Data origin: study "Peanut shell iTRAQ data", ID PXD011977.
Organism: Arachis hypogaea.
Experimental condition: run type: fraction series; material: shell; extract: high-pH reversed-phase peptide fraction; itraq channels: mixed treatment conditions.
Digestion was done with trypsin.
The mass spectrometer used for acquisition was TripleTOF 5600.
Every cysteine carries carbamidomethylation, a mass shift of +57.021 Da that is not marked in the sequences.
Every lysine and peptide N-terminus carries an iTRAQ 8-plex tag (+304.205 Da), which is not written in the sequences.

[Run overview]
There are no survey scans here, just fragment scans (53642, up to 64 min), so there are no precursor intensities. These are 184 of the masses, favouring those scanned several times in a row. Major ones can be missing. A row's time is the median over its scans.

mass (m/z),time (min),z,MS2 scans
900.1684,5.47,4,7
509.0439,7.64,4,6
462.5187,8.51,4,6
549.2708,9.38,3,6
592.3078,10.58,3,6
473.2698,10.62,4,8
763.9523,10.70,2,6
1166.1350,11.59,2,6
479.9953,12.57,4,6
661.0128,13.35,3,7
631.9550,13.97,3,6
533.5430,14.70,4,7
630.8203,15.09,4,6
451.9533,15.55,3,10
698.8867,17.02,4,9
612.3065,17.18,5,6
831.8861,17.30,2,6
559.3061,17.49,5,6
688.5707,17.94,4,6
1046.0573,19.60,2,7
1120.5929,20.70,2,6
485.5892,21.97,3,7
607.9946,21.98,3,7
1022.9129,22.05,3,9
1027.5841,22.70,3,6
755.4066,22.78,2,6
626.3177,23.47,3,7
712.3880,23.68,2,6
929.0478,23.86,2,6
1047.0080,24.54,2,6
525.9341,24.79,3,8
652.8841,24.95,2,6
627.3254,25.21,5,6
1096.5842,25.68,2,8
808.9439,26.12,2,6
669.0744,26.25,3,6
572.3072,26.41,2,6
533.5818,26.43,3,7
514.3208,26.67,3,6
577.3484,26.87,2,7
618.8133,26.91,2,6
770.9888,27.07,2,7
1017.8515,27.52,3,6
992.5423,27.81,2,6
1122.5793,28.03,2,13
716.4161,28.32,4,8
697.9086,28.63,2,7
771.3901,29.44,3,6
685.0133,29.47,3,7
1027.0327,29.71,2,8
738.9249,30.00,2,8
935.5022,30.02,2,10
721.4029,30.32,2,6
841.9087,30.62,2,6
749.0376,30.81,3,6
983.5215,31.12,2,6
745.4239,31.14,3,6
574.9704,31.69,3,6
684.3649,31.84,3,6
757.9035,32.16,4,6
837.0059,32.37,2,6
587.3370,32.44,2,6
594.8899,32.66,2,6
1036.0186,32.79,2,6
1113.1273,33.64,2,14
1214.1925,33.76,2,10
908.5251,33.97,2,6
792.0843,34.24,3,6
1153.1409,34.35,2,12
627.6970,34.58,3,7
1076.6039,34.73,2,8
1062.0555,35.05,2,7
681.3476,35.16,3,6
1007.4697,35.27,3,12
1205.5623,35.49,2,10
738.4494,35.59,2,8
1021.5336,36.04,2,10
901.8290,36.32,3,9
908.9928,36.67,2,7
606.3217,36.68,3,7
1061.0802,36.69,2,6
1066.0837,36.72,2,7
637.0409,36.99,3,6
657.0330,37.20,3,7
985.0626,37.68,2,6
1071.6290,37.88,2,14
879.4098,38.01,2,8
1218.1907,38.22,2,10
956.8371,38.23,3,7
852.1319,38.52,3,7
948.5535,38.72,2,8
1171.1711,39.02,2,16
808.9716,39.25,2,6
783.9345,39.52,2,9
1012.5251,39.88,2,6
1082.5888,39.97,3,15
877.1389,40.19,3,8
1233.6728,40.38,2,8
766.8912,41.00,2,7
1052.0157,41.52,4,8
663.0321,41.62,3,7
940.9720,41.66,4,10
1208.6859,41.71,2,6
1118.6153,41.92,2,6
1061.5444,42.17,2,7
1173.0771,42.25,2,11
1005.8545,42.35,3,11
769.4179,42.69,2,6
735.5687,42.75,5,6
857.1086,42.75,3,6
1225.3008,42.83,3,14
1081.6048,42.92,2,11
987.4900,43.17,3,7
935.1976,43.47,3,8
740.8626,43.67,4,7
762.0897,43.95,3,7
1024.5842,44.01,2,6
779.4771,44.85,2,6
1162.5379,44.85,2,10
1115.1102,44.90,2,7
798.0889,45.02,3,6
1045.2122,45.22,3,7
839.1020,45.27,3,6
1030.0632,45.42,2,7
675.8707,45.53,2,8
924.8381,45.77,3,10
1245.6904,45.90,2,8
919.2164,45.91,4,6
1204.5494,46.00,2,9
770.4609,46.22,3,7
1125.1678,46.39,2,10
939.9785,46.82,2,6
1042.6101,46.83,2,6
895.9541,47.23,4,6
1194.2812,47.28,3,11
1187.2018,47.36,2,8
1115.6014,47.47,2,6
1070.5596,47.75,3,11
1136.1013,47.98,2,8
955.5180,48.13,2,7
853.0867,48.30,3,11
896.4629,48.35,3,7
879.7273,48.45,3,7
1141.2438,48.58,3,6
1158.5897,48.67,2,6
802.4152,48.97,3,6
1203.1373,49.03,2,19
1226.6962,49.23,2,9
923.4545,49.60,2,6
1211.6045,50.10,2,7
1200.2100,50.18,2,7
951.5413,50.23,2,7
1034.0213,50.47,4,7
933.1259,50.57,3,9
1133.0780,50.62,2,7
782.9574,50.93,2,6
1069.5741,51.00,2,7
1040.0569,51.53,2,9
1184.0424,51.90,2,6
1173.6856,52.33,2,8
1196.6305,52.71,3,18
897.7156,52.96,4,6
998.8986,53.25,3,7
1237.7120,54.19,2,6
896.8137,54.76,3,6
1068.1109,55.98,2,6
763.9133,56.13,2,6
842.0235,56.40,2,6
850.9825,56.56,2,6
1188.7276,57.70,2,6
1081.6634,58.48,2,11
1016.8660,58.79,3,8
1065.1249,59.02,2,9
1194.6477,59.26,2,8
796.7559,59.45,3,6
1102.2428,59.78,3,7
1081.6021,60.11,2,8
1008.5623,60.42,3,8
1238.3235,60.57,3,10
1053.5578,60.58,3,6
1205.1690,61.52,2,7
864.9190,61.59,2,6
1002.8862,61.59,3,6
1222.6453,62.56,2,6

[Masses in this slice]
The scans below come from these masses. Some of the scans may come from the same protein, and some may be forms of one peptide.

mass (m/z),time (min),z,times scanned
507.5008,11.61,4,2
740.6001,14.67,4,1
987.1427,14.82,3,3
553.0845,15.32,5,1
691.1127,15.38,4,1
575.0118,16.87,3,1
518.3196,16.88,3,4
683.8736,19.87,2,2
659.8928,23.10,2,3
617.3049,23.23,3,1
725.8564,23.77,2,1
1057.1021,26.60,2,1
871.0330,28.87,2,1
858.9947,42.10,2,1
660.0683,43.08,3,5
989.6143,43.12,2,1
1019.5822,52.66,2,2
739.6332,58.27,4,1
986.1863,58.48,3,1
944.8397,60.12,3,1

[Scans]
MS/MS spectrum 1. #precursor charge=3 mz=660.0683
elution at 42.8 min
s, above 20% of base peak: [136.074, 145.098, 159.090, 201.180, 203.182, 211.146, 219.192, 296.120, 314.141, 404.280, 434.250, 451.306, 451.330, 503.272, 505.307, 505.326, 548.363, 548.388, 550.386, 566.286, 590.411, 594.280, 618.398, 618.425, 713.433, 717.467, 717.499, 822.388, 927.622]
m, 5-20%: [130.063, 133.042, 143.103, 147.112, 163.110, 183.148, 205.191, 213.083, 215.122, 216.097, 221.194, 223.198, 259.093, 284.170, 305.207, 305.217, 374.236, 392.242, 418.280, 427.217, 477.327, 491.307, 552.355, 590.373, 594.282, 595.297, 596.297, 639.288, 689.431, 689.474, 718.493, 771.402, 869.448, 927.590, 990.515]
Top hit: SLIVPLMLSATPK
Chance of being right: 99%
Protein: Importin N-terminal domain-containing protein (Ahy_A06g027687, A0A445CPG8)
Assigned peaks:
717.467: b4
548.363: y2
505.326: b2
618.425: b3
927.622: b6
590.411: a3
392.242: b1
477.327: a2

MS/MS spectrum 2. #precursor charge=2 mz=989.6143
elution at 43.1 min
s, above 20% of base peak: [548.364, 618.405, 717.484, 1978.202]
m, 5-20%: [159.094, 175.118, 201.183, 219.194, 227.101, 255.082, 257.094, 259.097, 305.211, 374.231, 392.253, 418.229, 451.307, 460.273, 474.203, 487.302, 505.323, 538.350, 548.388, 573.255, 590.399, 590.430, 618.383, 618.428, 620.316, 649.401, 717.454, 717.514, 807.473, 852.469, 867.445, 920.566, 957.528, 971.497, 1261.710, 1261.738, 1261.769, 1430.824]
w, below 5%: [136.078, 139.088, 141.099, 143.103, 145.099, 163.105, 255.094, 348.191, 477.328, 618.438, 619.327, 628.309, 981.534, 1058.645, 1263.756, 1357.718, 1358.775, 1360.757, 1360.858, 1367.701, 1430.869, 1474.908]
Same neutral mass as scan 1, at another charge and at about the same time. The peaks in common include that scan's b2, b4 and y2.
Top hit: SLIVPLMLSATPK
Chance of being right: 99%
Protein: Importin N-terminal domain-containing protein (Ahy_A06g027687, A0A445CPG8)
Assigned peaks:
1978.202: precursor
548.364: y2
717.484: b4
618.405: b3
505.323: b2
305.211: whole tag
451.307: y1
1261.738: y9
1430.824: b11
807.473: y5
649.401: y3
920.566: y6
477.328: a2
1058.645: b7

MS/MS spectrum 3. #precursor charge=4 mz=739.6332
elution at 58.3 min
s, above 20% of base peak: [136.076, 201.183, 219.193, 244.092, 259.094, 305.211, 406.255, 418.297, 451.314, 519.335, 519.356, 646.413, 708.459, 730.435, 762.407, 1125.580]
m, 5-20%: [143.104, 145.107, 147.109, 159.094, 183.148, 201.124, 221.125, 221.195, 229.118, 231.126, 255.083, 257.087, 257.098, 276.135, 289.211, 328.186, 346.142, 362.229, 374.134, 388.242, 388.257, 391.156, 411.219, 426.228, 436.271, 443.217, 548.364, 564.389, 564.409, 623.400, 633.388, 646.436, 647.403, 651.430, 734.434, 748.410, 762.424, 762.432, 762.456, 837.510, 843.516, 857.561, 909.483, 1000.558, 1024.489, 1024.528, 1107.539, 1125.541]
Top hit: TINEFDTFQDVLDIYEGSLK
Chance of being right: 99%
Protein: Lipoxygenase (Ahy_A09g042344, A0A445BFL9)
Assigned peaks:
451.314: y1
406.255: b1
136.076: Y immonium
708.459: y4
519.335: b2
305.211: whole tag
1125.580: b7
909.483: b5
633.388: b3
762.432: b4
1024.528: b6
1000.558: y6
734.434: a4
564.409: y2
328.186: internal DVL
443.217: internal DVLD
651.430: y3
837.510: y5

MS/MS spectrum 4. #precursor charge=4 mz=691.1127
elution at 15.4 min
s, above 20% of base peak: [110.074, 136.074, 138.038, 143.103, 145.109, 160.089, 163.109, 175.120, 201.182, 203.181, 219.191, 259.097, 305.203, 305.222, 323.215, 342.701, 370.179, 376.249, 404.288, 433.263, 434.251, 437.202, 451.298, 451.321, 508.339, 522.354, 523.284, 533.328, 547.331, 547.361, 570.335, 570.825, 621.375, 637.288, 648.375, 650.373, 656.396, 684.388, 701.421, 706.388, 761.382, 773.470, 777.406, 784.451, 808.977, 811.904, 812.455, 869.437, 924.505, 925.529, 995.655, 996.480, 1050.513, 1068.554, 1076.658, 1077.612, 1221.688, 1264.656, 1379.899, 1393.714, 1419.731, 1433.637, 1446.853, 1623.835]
Top hit: ELHQLVDTQEGVEEGREGK
Chance of being right: 99%
Protein: Uncharacterized protein (Ahy_A07g031789, A0A445C4Y2)
Assigned peaks:
547.331: b2
451.321: y1
812.455: b4
434.251: b1
925.529: b5
656.396: a3
869.437: y13++
811.904: y12++
110.074: H immonium
684.388: b3
1393.714: y10
342.701: b3++
761.382: y11++
1264.656: y9
784.451: a4
508.339: y2

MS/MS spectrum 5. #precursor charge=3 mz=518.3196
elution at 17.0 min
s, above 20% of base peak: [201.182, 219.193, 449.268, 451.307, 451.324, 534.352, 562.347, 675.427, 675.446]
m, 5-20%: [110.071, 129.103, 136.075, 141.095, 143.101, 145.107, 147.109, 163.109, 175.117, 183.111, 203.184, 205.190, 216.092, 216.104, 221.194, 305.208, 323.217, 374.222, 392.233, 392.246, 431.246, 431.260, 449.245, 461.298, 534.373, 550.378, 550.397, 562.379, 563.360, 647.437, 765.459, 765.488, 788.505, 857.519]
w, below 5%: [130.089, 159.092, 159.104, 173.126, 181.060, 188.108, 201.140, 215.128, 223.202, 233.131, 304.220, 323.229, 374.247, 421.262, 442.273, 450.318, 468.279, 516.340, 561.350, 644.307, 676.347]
Top hit: SGIIISQVK
Chance of being right: 99%
Protein: Amine oxidase (Ahy_B08g090339, A0A444Y056)
Assigned peaks:
562.347: b3
449.268: b2
675.427: b4
451.324: y1
534.352: a3
550.378: y2
788.505: b5
647.437: a4
431.260: b2-H2O
765.488: y4
392.246: b1

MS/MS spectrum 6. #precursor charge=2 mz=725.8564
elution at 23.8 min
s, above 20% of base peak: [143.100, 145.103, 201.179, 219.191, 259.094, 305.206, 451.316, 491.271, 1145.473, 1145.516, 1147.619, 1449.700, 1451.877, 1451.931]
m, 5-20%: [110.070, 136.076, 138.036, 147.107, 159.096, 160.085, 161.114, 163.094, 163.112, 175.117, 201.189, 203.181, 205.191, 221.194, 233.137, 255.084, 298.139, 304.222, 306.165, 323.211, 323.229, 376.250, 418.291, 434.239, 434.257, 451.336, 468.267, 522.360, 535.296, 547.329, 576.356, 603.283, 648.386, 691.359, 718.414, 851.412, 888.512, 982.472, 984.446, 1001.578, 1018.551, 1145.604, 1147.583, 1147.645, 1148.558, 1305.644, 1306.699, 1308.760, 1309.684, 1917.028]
Top hit: YMFTPAEMR selected as M+1
Chance of being right: 70%
Protein: RRM domain-containing protein (Ahy_B09g097279, A0A444XNT7), if the peptide is right
Assigned peaks:
1449.700: precursor
136.076: Y immonium
603.283: y5
468.267: b1
175.117: y1
851.412: y7
306.165: y2

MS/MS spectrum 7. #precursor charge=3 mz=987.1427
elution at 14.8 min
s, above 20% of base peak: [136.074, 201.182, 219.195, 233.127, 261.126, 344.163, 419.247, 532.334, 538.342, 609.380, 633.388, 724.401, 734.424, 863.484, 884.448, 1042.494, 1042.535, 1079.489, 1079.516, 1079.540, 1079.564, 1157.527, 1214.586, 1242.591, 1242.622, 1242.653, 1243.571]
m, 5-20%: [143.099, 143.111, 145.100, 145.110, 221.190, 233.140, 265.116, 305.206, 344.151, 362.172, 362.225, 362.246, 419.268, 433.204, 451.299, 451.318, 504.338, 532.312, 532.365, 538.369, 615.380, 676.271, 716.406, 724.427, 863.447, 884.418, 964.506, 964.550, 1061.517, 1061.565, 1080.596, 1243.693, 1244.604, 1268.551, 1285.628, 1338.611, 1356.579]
Top hit: GGITTETDYPYTAQDGTCDASK
Chance of being right: 99%
Protein: Vignain (Ahy_A01g002536, A0A445EQV5)
Assigned peaks:
1079.564: b8
1242.622: b9
136.074: Y immonium
609.380: y3
633.388: b4
532.334: b3
1157.527: y8
863.484: b6
419.247: b2
538.342: y2
884.448: y5
734.424: b5
1042.494: y7
451.318: y1
504.338: a3
964.506: b7
362.225: b1
265.116: internal YT
1268.551: y9-NH3
724.427: y4
615.380: b4-H2O
1061.517: b8-H2O
433.204: internal PYTA
362.172: internal PYT
716.406: b5-H2O
1338.611: y10-H2O

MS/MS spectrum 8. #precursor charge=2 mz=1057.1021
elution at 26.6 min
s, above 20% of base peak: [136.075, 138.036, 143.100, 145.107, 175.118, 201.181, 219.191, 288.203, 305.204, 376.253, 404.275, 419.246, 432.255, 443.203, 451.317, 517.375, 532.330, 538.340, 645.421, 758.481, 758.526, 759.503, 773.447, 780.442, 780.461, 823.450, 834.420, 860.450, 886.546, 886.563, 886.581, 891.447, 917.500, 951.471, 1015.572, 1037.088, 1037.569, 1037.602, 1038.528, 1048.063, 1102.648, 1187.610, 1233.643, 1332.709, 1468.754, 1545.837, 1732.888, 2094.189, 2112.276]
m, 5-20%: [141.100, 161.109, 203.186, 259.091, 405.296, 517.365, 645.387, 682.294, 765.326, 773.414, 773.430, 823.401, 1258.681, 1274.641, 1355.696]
Top hit: VIQLQSEMVGNASK selected as M+1
Chance of being right: 95%
Protein: THAP4-like heme-binding domain-containing protein (Ahy_B08g091244, A0A444Y1S6)
Assigned peaks:
645.421: b3
404.275: b1
451.317: y1
886.563: b5
1102.648: b7
538.340: y2
780.461: y5
517.365: b2

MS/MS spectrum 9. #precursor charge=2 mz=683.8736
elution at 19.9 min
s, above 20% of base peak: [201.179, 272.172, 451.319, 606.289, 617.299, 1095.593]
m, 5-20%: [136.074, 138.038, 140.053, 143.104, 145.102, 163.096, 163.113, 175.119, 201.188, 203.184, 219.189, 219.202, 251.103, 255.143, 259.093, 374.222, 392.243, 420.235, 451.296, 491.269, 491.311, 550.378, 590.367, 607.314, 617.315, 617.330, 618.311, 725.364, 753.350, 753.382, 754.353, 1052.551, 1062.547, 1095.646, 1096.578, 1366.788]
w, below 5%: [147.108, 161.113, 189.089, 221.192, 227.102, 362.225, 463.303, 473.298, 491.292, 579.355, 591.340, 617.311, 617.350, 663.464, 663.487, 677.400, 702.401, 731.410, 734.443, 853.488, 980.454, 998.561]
Top hit: SVVSGFVDPR
Chance of being right: 99%
Protein: Lil3 protein (Ahy_A01g003006, A0A445ES00)
Assigned peaks:
272.172: y2
1095.593: b8
175.119: y1
392.243: b1
491.311: b2
255.143: y2-NH3
734.443: b5
473.298: b2-H2O
677.400: b4

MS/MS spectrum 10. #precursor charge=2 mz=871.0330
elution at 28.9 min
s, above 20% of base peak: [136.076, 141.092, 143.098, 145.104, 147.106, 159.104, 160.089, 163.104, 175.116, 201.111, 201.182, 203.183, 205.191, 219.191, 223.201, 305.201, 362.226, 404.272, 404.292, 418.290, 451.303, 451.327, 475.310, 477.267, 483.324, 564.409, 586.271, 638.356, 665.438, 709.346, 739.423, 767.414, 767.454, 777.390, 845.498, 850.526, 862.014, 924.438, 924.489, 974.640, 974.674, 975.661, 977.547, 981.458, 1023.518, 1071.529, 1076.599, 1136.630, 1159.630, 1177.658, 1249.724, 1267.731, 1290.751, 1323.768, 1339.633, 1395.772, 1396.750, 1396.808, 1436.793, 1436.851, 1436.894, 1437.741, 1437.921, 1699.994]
Top hit: LGYEPIVTLK
Chance of being right: 99%
Protein: Reticulon-like protein (Ahy_B10g104684, A0A444X668)
Assigned peaks:
418.290: b1
767.414: b4
739.423: a4
974.640: y6
136.076: Y immonium
1249.724: y8-NH3
475.310: b2
665.438: y3
977.547: b6
1323.768: y9
862.014: precursor-H2O++
1177.658: b8
1290.751: b9

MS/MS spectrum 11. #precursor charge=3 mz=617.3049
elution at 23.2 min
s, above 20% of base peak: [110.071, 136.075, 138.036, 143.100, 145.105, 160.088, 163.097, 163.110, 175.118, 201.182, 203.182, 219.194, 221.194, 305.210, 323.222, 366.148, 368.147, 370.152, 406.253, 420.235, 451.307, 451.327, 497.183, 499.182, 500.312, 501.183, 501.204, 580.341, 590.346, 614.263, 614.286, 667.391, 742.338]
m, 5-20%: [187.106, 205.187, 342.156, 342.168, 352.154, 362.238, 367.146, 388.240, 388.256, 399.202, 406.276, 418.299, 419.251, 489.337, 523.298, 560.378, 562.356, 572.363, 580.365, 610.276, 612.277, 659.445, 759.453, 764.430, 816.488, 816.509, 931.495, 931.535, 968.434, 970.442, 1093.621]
Top hit: no peptide assigned

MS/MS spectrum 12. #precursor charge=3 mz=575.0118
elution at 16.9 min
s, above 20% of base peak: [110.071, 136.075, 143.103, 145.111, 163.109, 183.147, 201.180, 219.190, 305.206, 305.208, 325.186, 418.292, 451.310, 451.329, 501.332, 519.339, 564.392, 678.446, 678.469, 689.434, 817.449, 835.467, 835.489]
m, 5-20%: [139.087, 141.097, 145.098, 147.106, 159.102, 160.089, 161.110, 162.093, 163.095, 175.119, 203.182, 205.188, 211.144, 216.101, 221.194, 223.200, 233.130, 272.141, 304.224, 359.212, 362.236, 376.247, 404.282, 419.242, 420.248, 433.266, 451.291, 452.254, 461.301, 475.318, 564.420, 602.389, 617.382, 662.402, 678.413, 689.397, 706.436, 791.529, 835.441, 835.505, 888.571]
Top hit: ITTSQPLNIK
Chance of being right: 99%
Protein: Auxin-repressed protein (Ahy_A03g011537, A0A445DR17)
Assigned peaks:
418.292: b1
451.310: y1
305.208: whole tag
519.339: b2
835.489: b5
678.446: y3
564.392: y2
501.332: b2-H2O
817.449: b5-H2O
325.186: internal PLN
888.571: y5
791.529: y4
602.389: b3-H2O
689.397: b4-H2O

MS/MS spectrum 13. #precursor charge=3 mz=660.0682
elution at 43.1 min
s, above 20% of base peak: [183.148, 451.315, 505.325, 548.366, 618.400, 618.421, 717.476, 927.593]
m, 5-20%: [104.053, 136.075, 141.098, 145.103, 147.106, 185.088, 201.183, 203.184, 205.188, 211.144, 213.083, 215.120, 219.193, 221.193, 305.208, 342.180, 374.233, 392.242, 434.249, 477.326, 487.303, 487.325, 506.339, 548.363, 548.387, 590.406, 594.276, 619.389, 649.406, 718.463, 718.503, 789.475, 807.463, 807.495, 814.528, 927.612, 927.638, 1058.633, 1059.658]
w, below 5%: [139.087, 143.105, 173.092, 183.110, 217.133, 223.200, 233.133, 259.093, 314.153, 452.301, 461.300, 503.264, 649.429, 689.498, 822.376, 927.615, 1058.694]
Same precursor as scan 1 and at about the same time. Shared peaks include that scan's b1, b2, b4, b6 and y2.
Top hit: SLIVPLMLSATPK
Chance of being right: 99%
Protein: Importin N-terminal domain-containing protein (Ahy_A06g027687, A0A445CPG8)
Assigned peaks:
717.476: b4
548.366: y2
505.325: b2
451.315: y1
183.148: internal PL-CO
211.144: internal PL
392.242: b1
814.528: b5
477.326: a2
305.208: whole tag
342.180: internal PLM
104.053: M immonium
789.475: y5-H2O
173.092: internal AT
927.615: b6

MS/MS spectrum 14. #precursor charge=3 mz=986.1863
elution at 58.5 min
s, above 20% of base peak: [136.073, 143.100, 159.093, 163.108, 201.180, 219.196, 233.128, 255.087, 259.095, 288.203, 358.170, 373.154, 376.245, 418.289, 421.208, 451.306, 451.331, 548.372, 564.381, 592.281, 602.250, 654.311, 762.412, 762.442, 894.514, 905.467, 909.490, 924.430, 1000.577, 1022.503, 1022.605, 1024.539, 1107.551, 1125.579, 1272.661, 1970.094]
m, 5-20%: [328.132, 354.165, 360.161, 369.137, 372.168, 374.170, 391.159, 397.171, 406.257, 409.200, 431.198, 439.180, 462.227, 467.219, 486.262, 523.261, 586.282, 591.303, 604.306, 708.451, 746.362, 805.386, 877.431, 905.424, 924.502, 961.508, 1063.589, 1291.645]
Top hit: TINEFDTFQDVLDIYEGSLK selected as M+1
Chance of being right: 70%
Protein: Lipoxygenase (Ahy_A09g042344, A0A445BFL9), if the peptide is right
Assigned peaks:
909.490: b5
451.331: y1
1000.577: y6
1125.579: b7
1024.539: b6
1107.551: b7-H2O
762.442: b4
136.073: Y immonium
1272.661: b8
708.451: y4
406.257: b1

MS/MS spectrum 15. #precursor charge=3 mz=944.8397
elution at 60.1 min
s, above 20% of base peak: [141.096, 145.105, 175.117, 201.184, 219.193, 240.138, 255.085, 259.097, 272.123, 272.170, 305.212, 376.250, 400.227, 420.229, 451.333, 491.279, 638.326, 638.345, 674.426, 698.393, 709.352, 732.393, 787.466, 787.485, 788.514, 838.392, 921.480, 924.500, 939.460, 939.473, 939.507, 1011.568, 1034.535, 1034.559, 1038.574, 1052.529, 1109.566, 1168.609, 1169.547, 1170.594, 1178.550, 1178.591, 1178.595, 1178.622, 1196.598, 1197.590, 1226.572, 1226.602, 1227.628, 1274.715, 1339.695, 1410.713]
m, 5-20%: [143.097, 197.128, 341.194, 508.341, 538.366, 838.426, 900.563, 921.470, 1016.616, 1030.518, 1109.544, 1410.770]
Top hit: DAFAETLGSLLALGMNPEAQVQPR
Chance of being right: 98%
Protein: HEAT repeat-containing protein 5B (Ahy_A04g017089, A0A445D9W0)
Assigned peaks:
924.500: y8
1178.595: b9-H2O
638.345: b3
175.117: y1
491.279: b2
1339.695: y12
272.170: y2
1034.535: b7-H2O
1226.602: y11
1109.566: b8
698.393: y6
305.212: whole tag
1410.713: y13
939.473: b6
1196.598: b9
400.227: y3
1168.609: a9
341.194: y6-NH3++
838.426: b5
921.470: b6-H2O

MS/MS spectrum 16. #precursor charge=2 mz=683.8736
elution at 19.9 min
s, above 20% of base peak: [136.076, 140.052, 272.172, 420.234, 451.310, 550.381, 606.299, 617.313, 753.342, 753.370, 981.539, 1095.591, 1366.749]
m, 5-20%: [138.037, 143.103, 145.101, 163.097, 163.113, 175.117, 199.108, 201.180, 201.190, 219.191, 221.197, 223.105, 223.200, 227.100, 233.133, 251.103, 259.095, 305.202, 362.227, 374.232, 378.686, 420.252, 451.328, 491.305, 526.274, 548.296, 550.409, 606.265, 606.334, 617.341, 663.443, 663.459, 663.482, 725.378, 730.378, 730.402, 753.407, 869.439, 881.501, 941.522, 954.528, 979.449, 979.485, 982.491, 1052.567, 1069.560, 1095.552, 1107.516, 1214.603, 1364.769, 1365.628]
The same precursor as scan 9 and at about the same time. Recurring here: scan 9's b2, b8, y1 and y2.
Top hit: SVVSGFVDPR
Chance of being right: 90%
Protein: Lil3 protein (Ahy_A01g003006, A0A445ES00)
Assigned peaks:
272.172: y2
1366.749: precursor
1095.591: b8
175.117: y1
881.501: b6
491.305: b2

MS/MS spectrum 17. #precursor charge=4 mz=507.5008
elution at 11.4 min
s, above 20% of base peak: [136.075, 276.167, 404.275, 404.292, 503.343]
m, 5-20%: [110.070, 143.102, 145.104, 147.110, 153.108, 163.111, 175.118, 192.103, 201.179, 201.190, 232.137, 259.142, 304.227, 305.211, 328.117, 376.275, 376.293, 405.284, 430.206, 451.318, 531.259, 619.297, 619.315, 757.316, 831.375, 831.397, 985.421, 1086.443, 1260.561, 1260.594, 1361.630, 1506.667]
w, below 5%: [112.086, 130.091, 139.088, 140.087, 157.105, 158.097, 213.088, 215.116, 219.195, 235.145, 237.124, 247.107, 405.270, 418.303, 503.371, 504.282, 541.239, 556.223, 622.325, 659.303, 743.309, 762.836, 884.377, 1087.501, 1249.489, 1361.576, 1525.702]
Top hit: VVYTTGRDPDDLDTR
Chance of being right: 99%
Protein: D-3-phosphoglycerate dehydrogenase (Ahy_B04g068939, A0A444ZB77)
Assigned peaks:
276.167: y2
136.075: Y immonium
404.275: b1
503.343: b2
305.211: whole tag
831.375: y7
175.118: y1
1361.630: y12
619.297: y5
376.293: a1
1506.667: y13-H2O
1260.594: y11
259.142: y2-NH3
504.282: y4
556.223: internal PDDLD
762.836: y13++
112.086: R-NH3 immonium

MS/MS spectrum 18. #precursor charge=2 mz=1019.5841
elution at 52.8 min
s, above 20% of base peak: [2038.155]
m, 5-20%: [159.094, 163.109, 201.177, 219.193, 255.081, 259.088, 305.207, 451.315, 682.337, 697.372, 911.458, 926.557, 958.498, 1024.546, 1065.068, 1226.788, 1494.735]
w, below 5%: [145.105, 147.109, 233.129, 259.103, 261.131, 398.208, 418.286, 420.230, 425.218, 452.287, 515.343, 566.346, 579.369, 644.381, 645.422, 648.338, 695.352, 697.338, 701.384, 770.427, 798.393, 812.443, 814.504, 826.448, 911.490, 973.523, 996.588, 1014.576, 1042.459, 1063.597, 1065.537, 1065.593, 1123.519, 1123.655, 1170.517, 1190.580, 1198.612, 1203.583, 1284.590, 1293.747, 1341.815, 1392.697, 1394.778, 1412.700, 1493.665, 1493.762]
Top hit: PIEGLTVLVDMDK
Chance of being right: 99%
Protein: Amine oxidase (Ahy_B08g090339, A0A444Y056)
Assigned peaks:
2038.155: precursor
451.315: y1
697.372: y3
1024.546: y6
1226.788: b9
996.588: b7-H2O
814.504: b5
644.381: b3
911.490: y5
1394.778: y10
566.346: y2
515.343: b2
1341.815: b10
1123.655: y7

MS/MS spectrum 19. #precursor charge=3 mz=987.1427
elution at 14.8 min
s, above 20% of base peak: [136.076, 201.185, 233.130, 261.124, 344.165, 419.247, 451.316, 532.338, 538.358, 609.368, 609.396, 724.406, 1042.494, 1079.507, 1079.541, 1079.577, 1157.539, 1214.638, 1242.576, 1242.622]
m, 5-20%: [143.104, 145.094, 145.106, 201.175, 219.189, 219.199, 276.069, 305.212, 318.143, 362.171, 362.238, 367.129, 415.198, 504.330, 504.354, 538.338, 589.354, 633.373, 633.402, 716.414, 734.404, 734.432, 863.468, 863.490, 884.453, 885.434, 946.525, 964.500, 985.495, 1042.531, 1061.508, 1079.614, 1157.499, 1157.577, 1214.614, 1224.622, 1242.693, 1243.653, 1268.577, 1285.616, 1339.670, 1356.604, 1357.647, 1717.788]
The same precursor as scan 7 and at about the same time. Recurring here: scan 7's b3, b5, b6, b8, b9, y1, y5 and y8.
Top hit: GGITTETDYPYTAQDGTCDASK
Chance of being right: 99%
Protein: Vignain (Ahy_A01g002536, A0A445EQV5)
Assigned peaks:
1079.541: b8
1242.622: b9
532.338: b3
136.076: Y immonium
233.130: internal YP-CO
609.396: y3
538.358: y2
451.316: y1
419.247: b2
261.124: internal YP
724.406: y4
1157.539: y8
1042.531: y7
362.171: internal PYT
863.468: b6
504.354: a3
985.495: y6
1285.616: y9
734.432: b5
1339.670: b10
362.238: b1
884.453: y5
946.525: b7-H2O
716.414: b5-H2O
305.212: whole tag
1224.622: b9-H2O
1268.577: y9-NH3
1214.614: a9
1717.788: y13

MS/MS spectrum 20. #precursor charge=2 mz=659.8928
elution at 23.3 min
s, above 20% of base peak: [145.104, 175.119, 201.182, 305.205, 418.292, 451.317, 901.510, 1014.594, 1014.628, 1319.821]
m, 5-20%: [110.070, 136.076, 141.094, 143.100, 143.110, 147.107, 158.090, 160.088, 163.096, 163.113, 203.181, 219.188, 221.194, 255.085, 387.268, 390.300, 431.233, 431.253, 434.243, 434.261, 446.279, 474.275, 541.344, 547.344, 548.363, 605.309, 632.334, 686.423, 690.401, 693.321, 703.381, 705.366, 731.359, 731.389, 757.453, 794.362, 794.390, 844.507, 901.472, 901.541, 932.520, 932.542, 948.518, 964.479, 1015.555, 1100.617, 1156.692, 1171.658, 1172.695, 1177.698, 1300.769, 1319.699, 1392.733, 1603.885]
Top hit: LGSAGIEVLR
Chance of being right: 99%
Protein: D-3-phosphoglycerate dehydrogenase (Ahy_B04g068939, A0A444ZB77)
Assigned peaks:
901.510: y9
175.119: y1
418.292: b1
686.423: y6
387.268: y3
690.401: b5
158.090: y1-NH3
757.453: y7
932.542: b7
390.300: a1

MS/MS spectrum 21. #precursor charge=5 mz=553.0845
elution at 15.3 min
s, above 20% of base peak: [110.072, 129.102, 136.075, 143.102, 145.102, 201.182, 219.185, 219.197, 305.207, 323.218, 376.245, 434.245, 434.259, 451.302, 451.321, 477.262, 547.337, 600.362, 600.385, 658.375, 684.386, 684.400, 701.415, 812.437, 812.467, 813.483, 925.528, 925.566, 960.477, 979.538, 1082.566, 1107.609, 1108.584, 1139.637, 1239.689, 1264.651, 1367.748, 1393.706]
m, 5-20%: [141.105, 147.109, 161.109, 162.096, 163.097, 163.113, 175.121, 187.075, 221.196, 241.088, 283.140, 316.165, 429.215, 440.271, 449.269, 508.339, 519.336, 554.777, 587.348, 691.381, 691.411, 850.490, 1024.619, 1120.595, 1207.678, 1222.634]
The same neutral mass as scan 4, at another charge and at about the same time. The peaks in common include scan 4's b1, b2, b3, b4, b5, y1, y2 and y10.
Top hit: ELHQLVDTQEGVEEGREGK
Chance of being right: 99%
Protein: Uncharacterized protein (Ahy_A07g031789, A0A445C4Y2)
Assigned peaks:
110.072: H immonium
812.467: b4
1108.584: y7
547.337: b2
434.259: b1
1139.637: b7
979.538: y6
451.321: y1
925.528: b5
684.400: b3
1393.706: y10
850.490: y5
1207.678: y8
519.336: a2
508.339: y2
1024.619: b6

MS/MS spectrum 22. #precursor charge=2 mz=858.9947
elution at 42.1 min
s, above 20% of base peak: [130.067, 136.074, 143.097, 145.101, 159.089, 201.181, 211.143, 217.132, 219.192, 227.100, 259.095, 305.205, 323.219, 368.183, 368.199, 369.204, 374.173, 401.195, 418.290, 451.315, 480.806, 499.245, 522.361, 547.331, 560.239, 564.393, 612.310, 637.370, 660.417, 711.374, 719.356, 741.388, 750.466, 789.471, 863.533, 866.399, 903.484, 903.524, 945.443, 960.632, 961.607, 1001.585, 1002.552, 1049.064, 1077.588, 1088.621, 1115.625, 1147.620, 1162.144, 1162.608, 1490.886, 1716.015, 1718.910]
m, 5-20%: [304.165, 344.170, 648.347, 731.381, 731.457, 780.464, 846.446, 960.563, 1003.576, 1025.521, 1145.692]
Top hit: no confident match

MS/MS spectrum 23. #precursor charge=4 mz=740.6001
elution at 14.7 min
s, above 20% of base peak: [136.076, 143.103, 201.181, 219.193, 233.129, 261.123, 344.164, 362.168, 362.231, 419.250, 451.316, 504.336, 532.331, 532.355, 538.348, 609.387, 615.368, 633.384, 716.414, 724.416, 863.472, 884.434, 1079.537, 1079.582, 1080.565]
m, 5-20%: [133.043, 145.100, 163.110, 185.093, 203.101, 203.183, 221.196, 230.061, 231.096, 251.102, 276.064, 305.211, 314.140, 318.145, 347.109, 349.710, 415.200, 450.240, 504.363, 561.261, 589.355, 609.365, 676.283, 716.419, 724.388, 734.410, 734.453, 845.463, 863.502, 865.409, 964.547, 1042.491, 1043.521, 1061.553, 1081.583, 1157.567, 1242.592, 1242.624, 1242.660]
The same neutral mass as scan 7, at another charge and at about the same time. The peaks in common include scan 7's b6, b9, y1, y2, y3, y4, y5 and y7.
Top hit: GGITTETDYPYTAQDGTCDASK
Chance of being right: 99%
Protein: Vignain (Ahy_A01g002536, A0A445EQV5)
Assigned peaks:
136.076: Y immonium
1079.537: b8
419.250: b2
538.348: y2
233.129: internal YP-CO
532.331: b3
451.316: y1
609.387: y3
633.384: b4
261.123: internal YP
863.472: b6
362.231: b1
504.336: a3
724.416: y4
362.168: internal PYT
884.434: y5
615.368: b4-H2O
276.064: internal CD
1242.624: b9
305.211: whole tag
133.043: C(cam) immonium
716.419: b5-H2O
561.261: internal PYTAQ
203.101: internal TT
1061.553: b8-H2O
1042.491: y7
231.096: internal TE
845.463: b6-H2O

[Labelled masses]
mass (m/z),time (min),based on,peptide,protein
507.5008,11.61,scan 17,VVYTTGRDPDDLDTR,D-3-phosphoglycerate dehydrogenase (A0A444ZB77)
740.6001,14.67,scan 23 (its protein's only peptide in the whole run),GGITTETDYPYTAQDGTCDASK,Vignain (A0A445EQV5) (rests on one peptide)
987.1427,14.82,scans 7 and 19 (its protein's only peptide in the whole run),GGITTETDYPYTAQDGTCDASK,Vignain (A0A445EQV5) (rests on one peptide)
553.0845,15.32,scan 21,ELHQLVDTQEGVEEGREGK,Uncharacterized protein (A0A445C4Y2)
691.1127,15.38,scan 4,ELHQLVDTQEGVEEGREGK,Uncharacterized protein (A0A445C4Y2)
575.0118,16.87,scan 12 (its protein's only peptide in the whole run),ITTSQPLNIK,Auxin-repressed protein (A0A445DR17) (rests on one peptide)
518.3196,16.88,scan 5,SGIIISQVK,Amine oxidase (A0A444Y056)
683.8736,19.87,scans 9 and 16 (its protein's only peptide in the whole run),SVVSGFVDPR,Lil3 protein (A0A445ES00) (rests on one peptide)
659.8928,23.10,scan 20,LGSAGIEVLR,D-3-phosphoglycerate dehydrogenase (A0A444ZB77)
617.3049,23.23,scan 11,unknown,-
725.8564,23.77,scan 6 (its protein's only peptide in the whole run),YMFTPAEMR selected as M+1 (uncertain),"RRM domain-containing protein (A0A444XNT7), if the peptide is right (rests on one peptide)"
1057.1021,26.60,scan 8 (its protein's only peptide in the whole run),VIQLQSEMVGNASK selected as M+1,THAP4-like heme-binding domain-containing protein (A0A444Y1S6) (rests on one peptide)
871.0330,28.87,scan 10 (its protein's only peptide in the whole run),LGYEPIVTLK,Reticulon-like protein (A0A444X668) (rests on one peptide)
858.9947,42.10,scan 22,unknown,-
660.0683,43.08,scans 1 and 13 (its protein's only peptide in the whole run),SLIVPLMLSATPK,Importin N-terminal domain-containing protein (A0A445CPG8) (rests on one peptide)
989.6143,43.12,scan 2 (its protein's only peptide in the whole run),SLIVPLMLSATPK,Importin N-terminal domain-containing protein (A0A445CPG8) (rests on one peptide)
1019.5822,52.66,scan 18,PIEGLTVLVDMDK,Amine oxidase (A0A444Y056)
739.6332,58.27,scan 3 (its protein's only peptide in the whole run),TINEFDTFQDVLDIYEGSLK,Lipoxygenase (A0A445BFL9) (rests on one peptide)
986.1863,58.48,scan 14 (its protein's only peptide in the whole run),TINEFDTFQDVLDIYEGSLK selected as M+1 (uncertain),"Lipoxygenase (A0A445BFL9), if the peptide is right (rests on one peptide)"
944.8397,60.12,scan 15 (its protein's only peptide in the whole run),DAFAETLGSLLALGMNPEAQVQPR,HEAT repeat-containing protein 5B (A0A445D9W0) (rests on one peptide)

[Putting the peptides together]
- Scans 5 and 18: 2 peptides of Amine oxidase (Ahy_B08g090339, A0A444Y056). These scans cover residues 248-260 and 333-341 of its 737 residues.
- Scans 17 and 20: 2 peptides of D-3-phosphoglycerate dehydrogenase (Ahy_B04g068939, A0A444ZB77). These scans cover residues 96-105 and 440-454 of its 629 residues.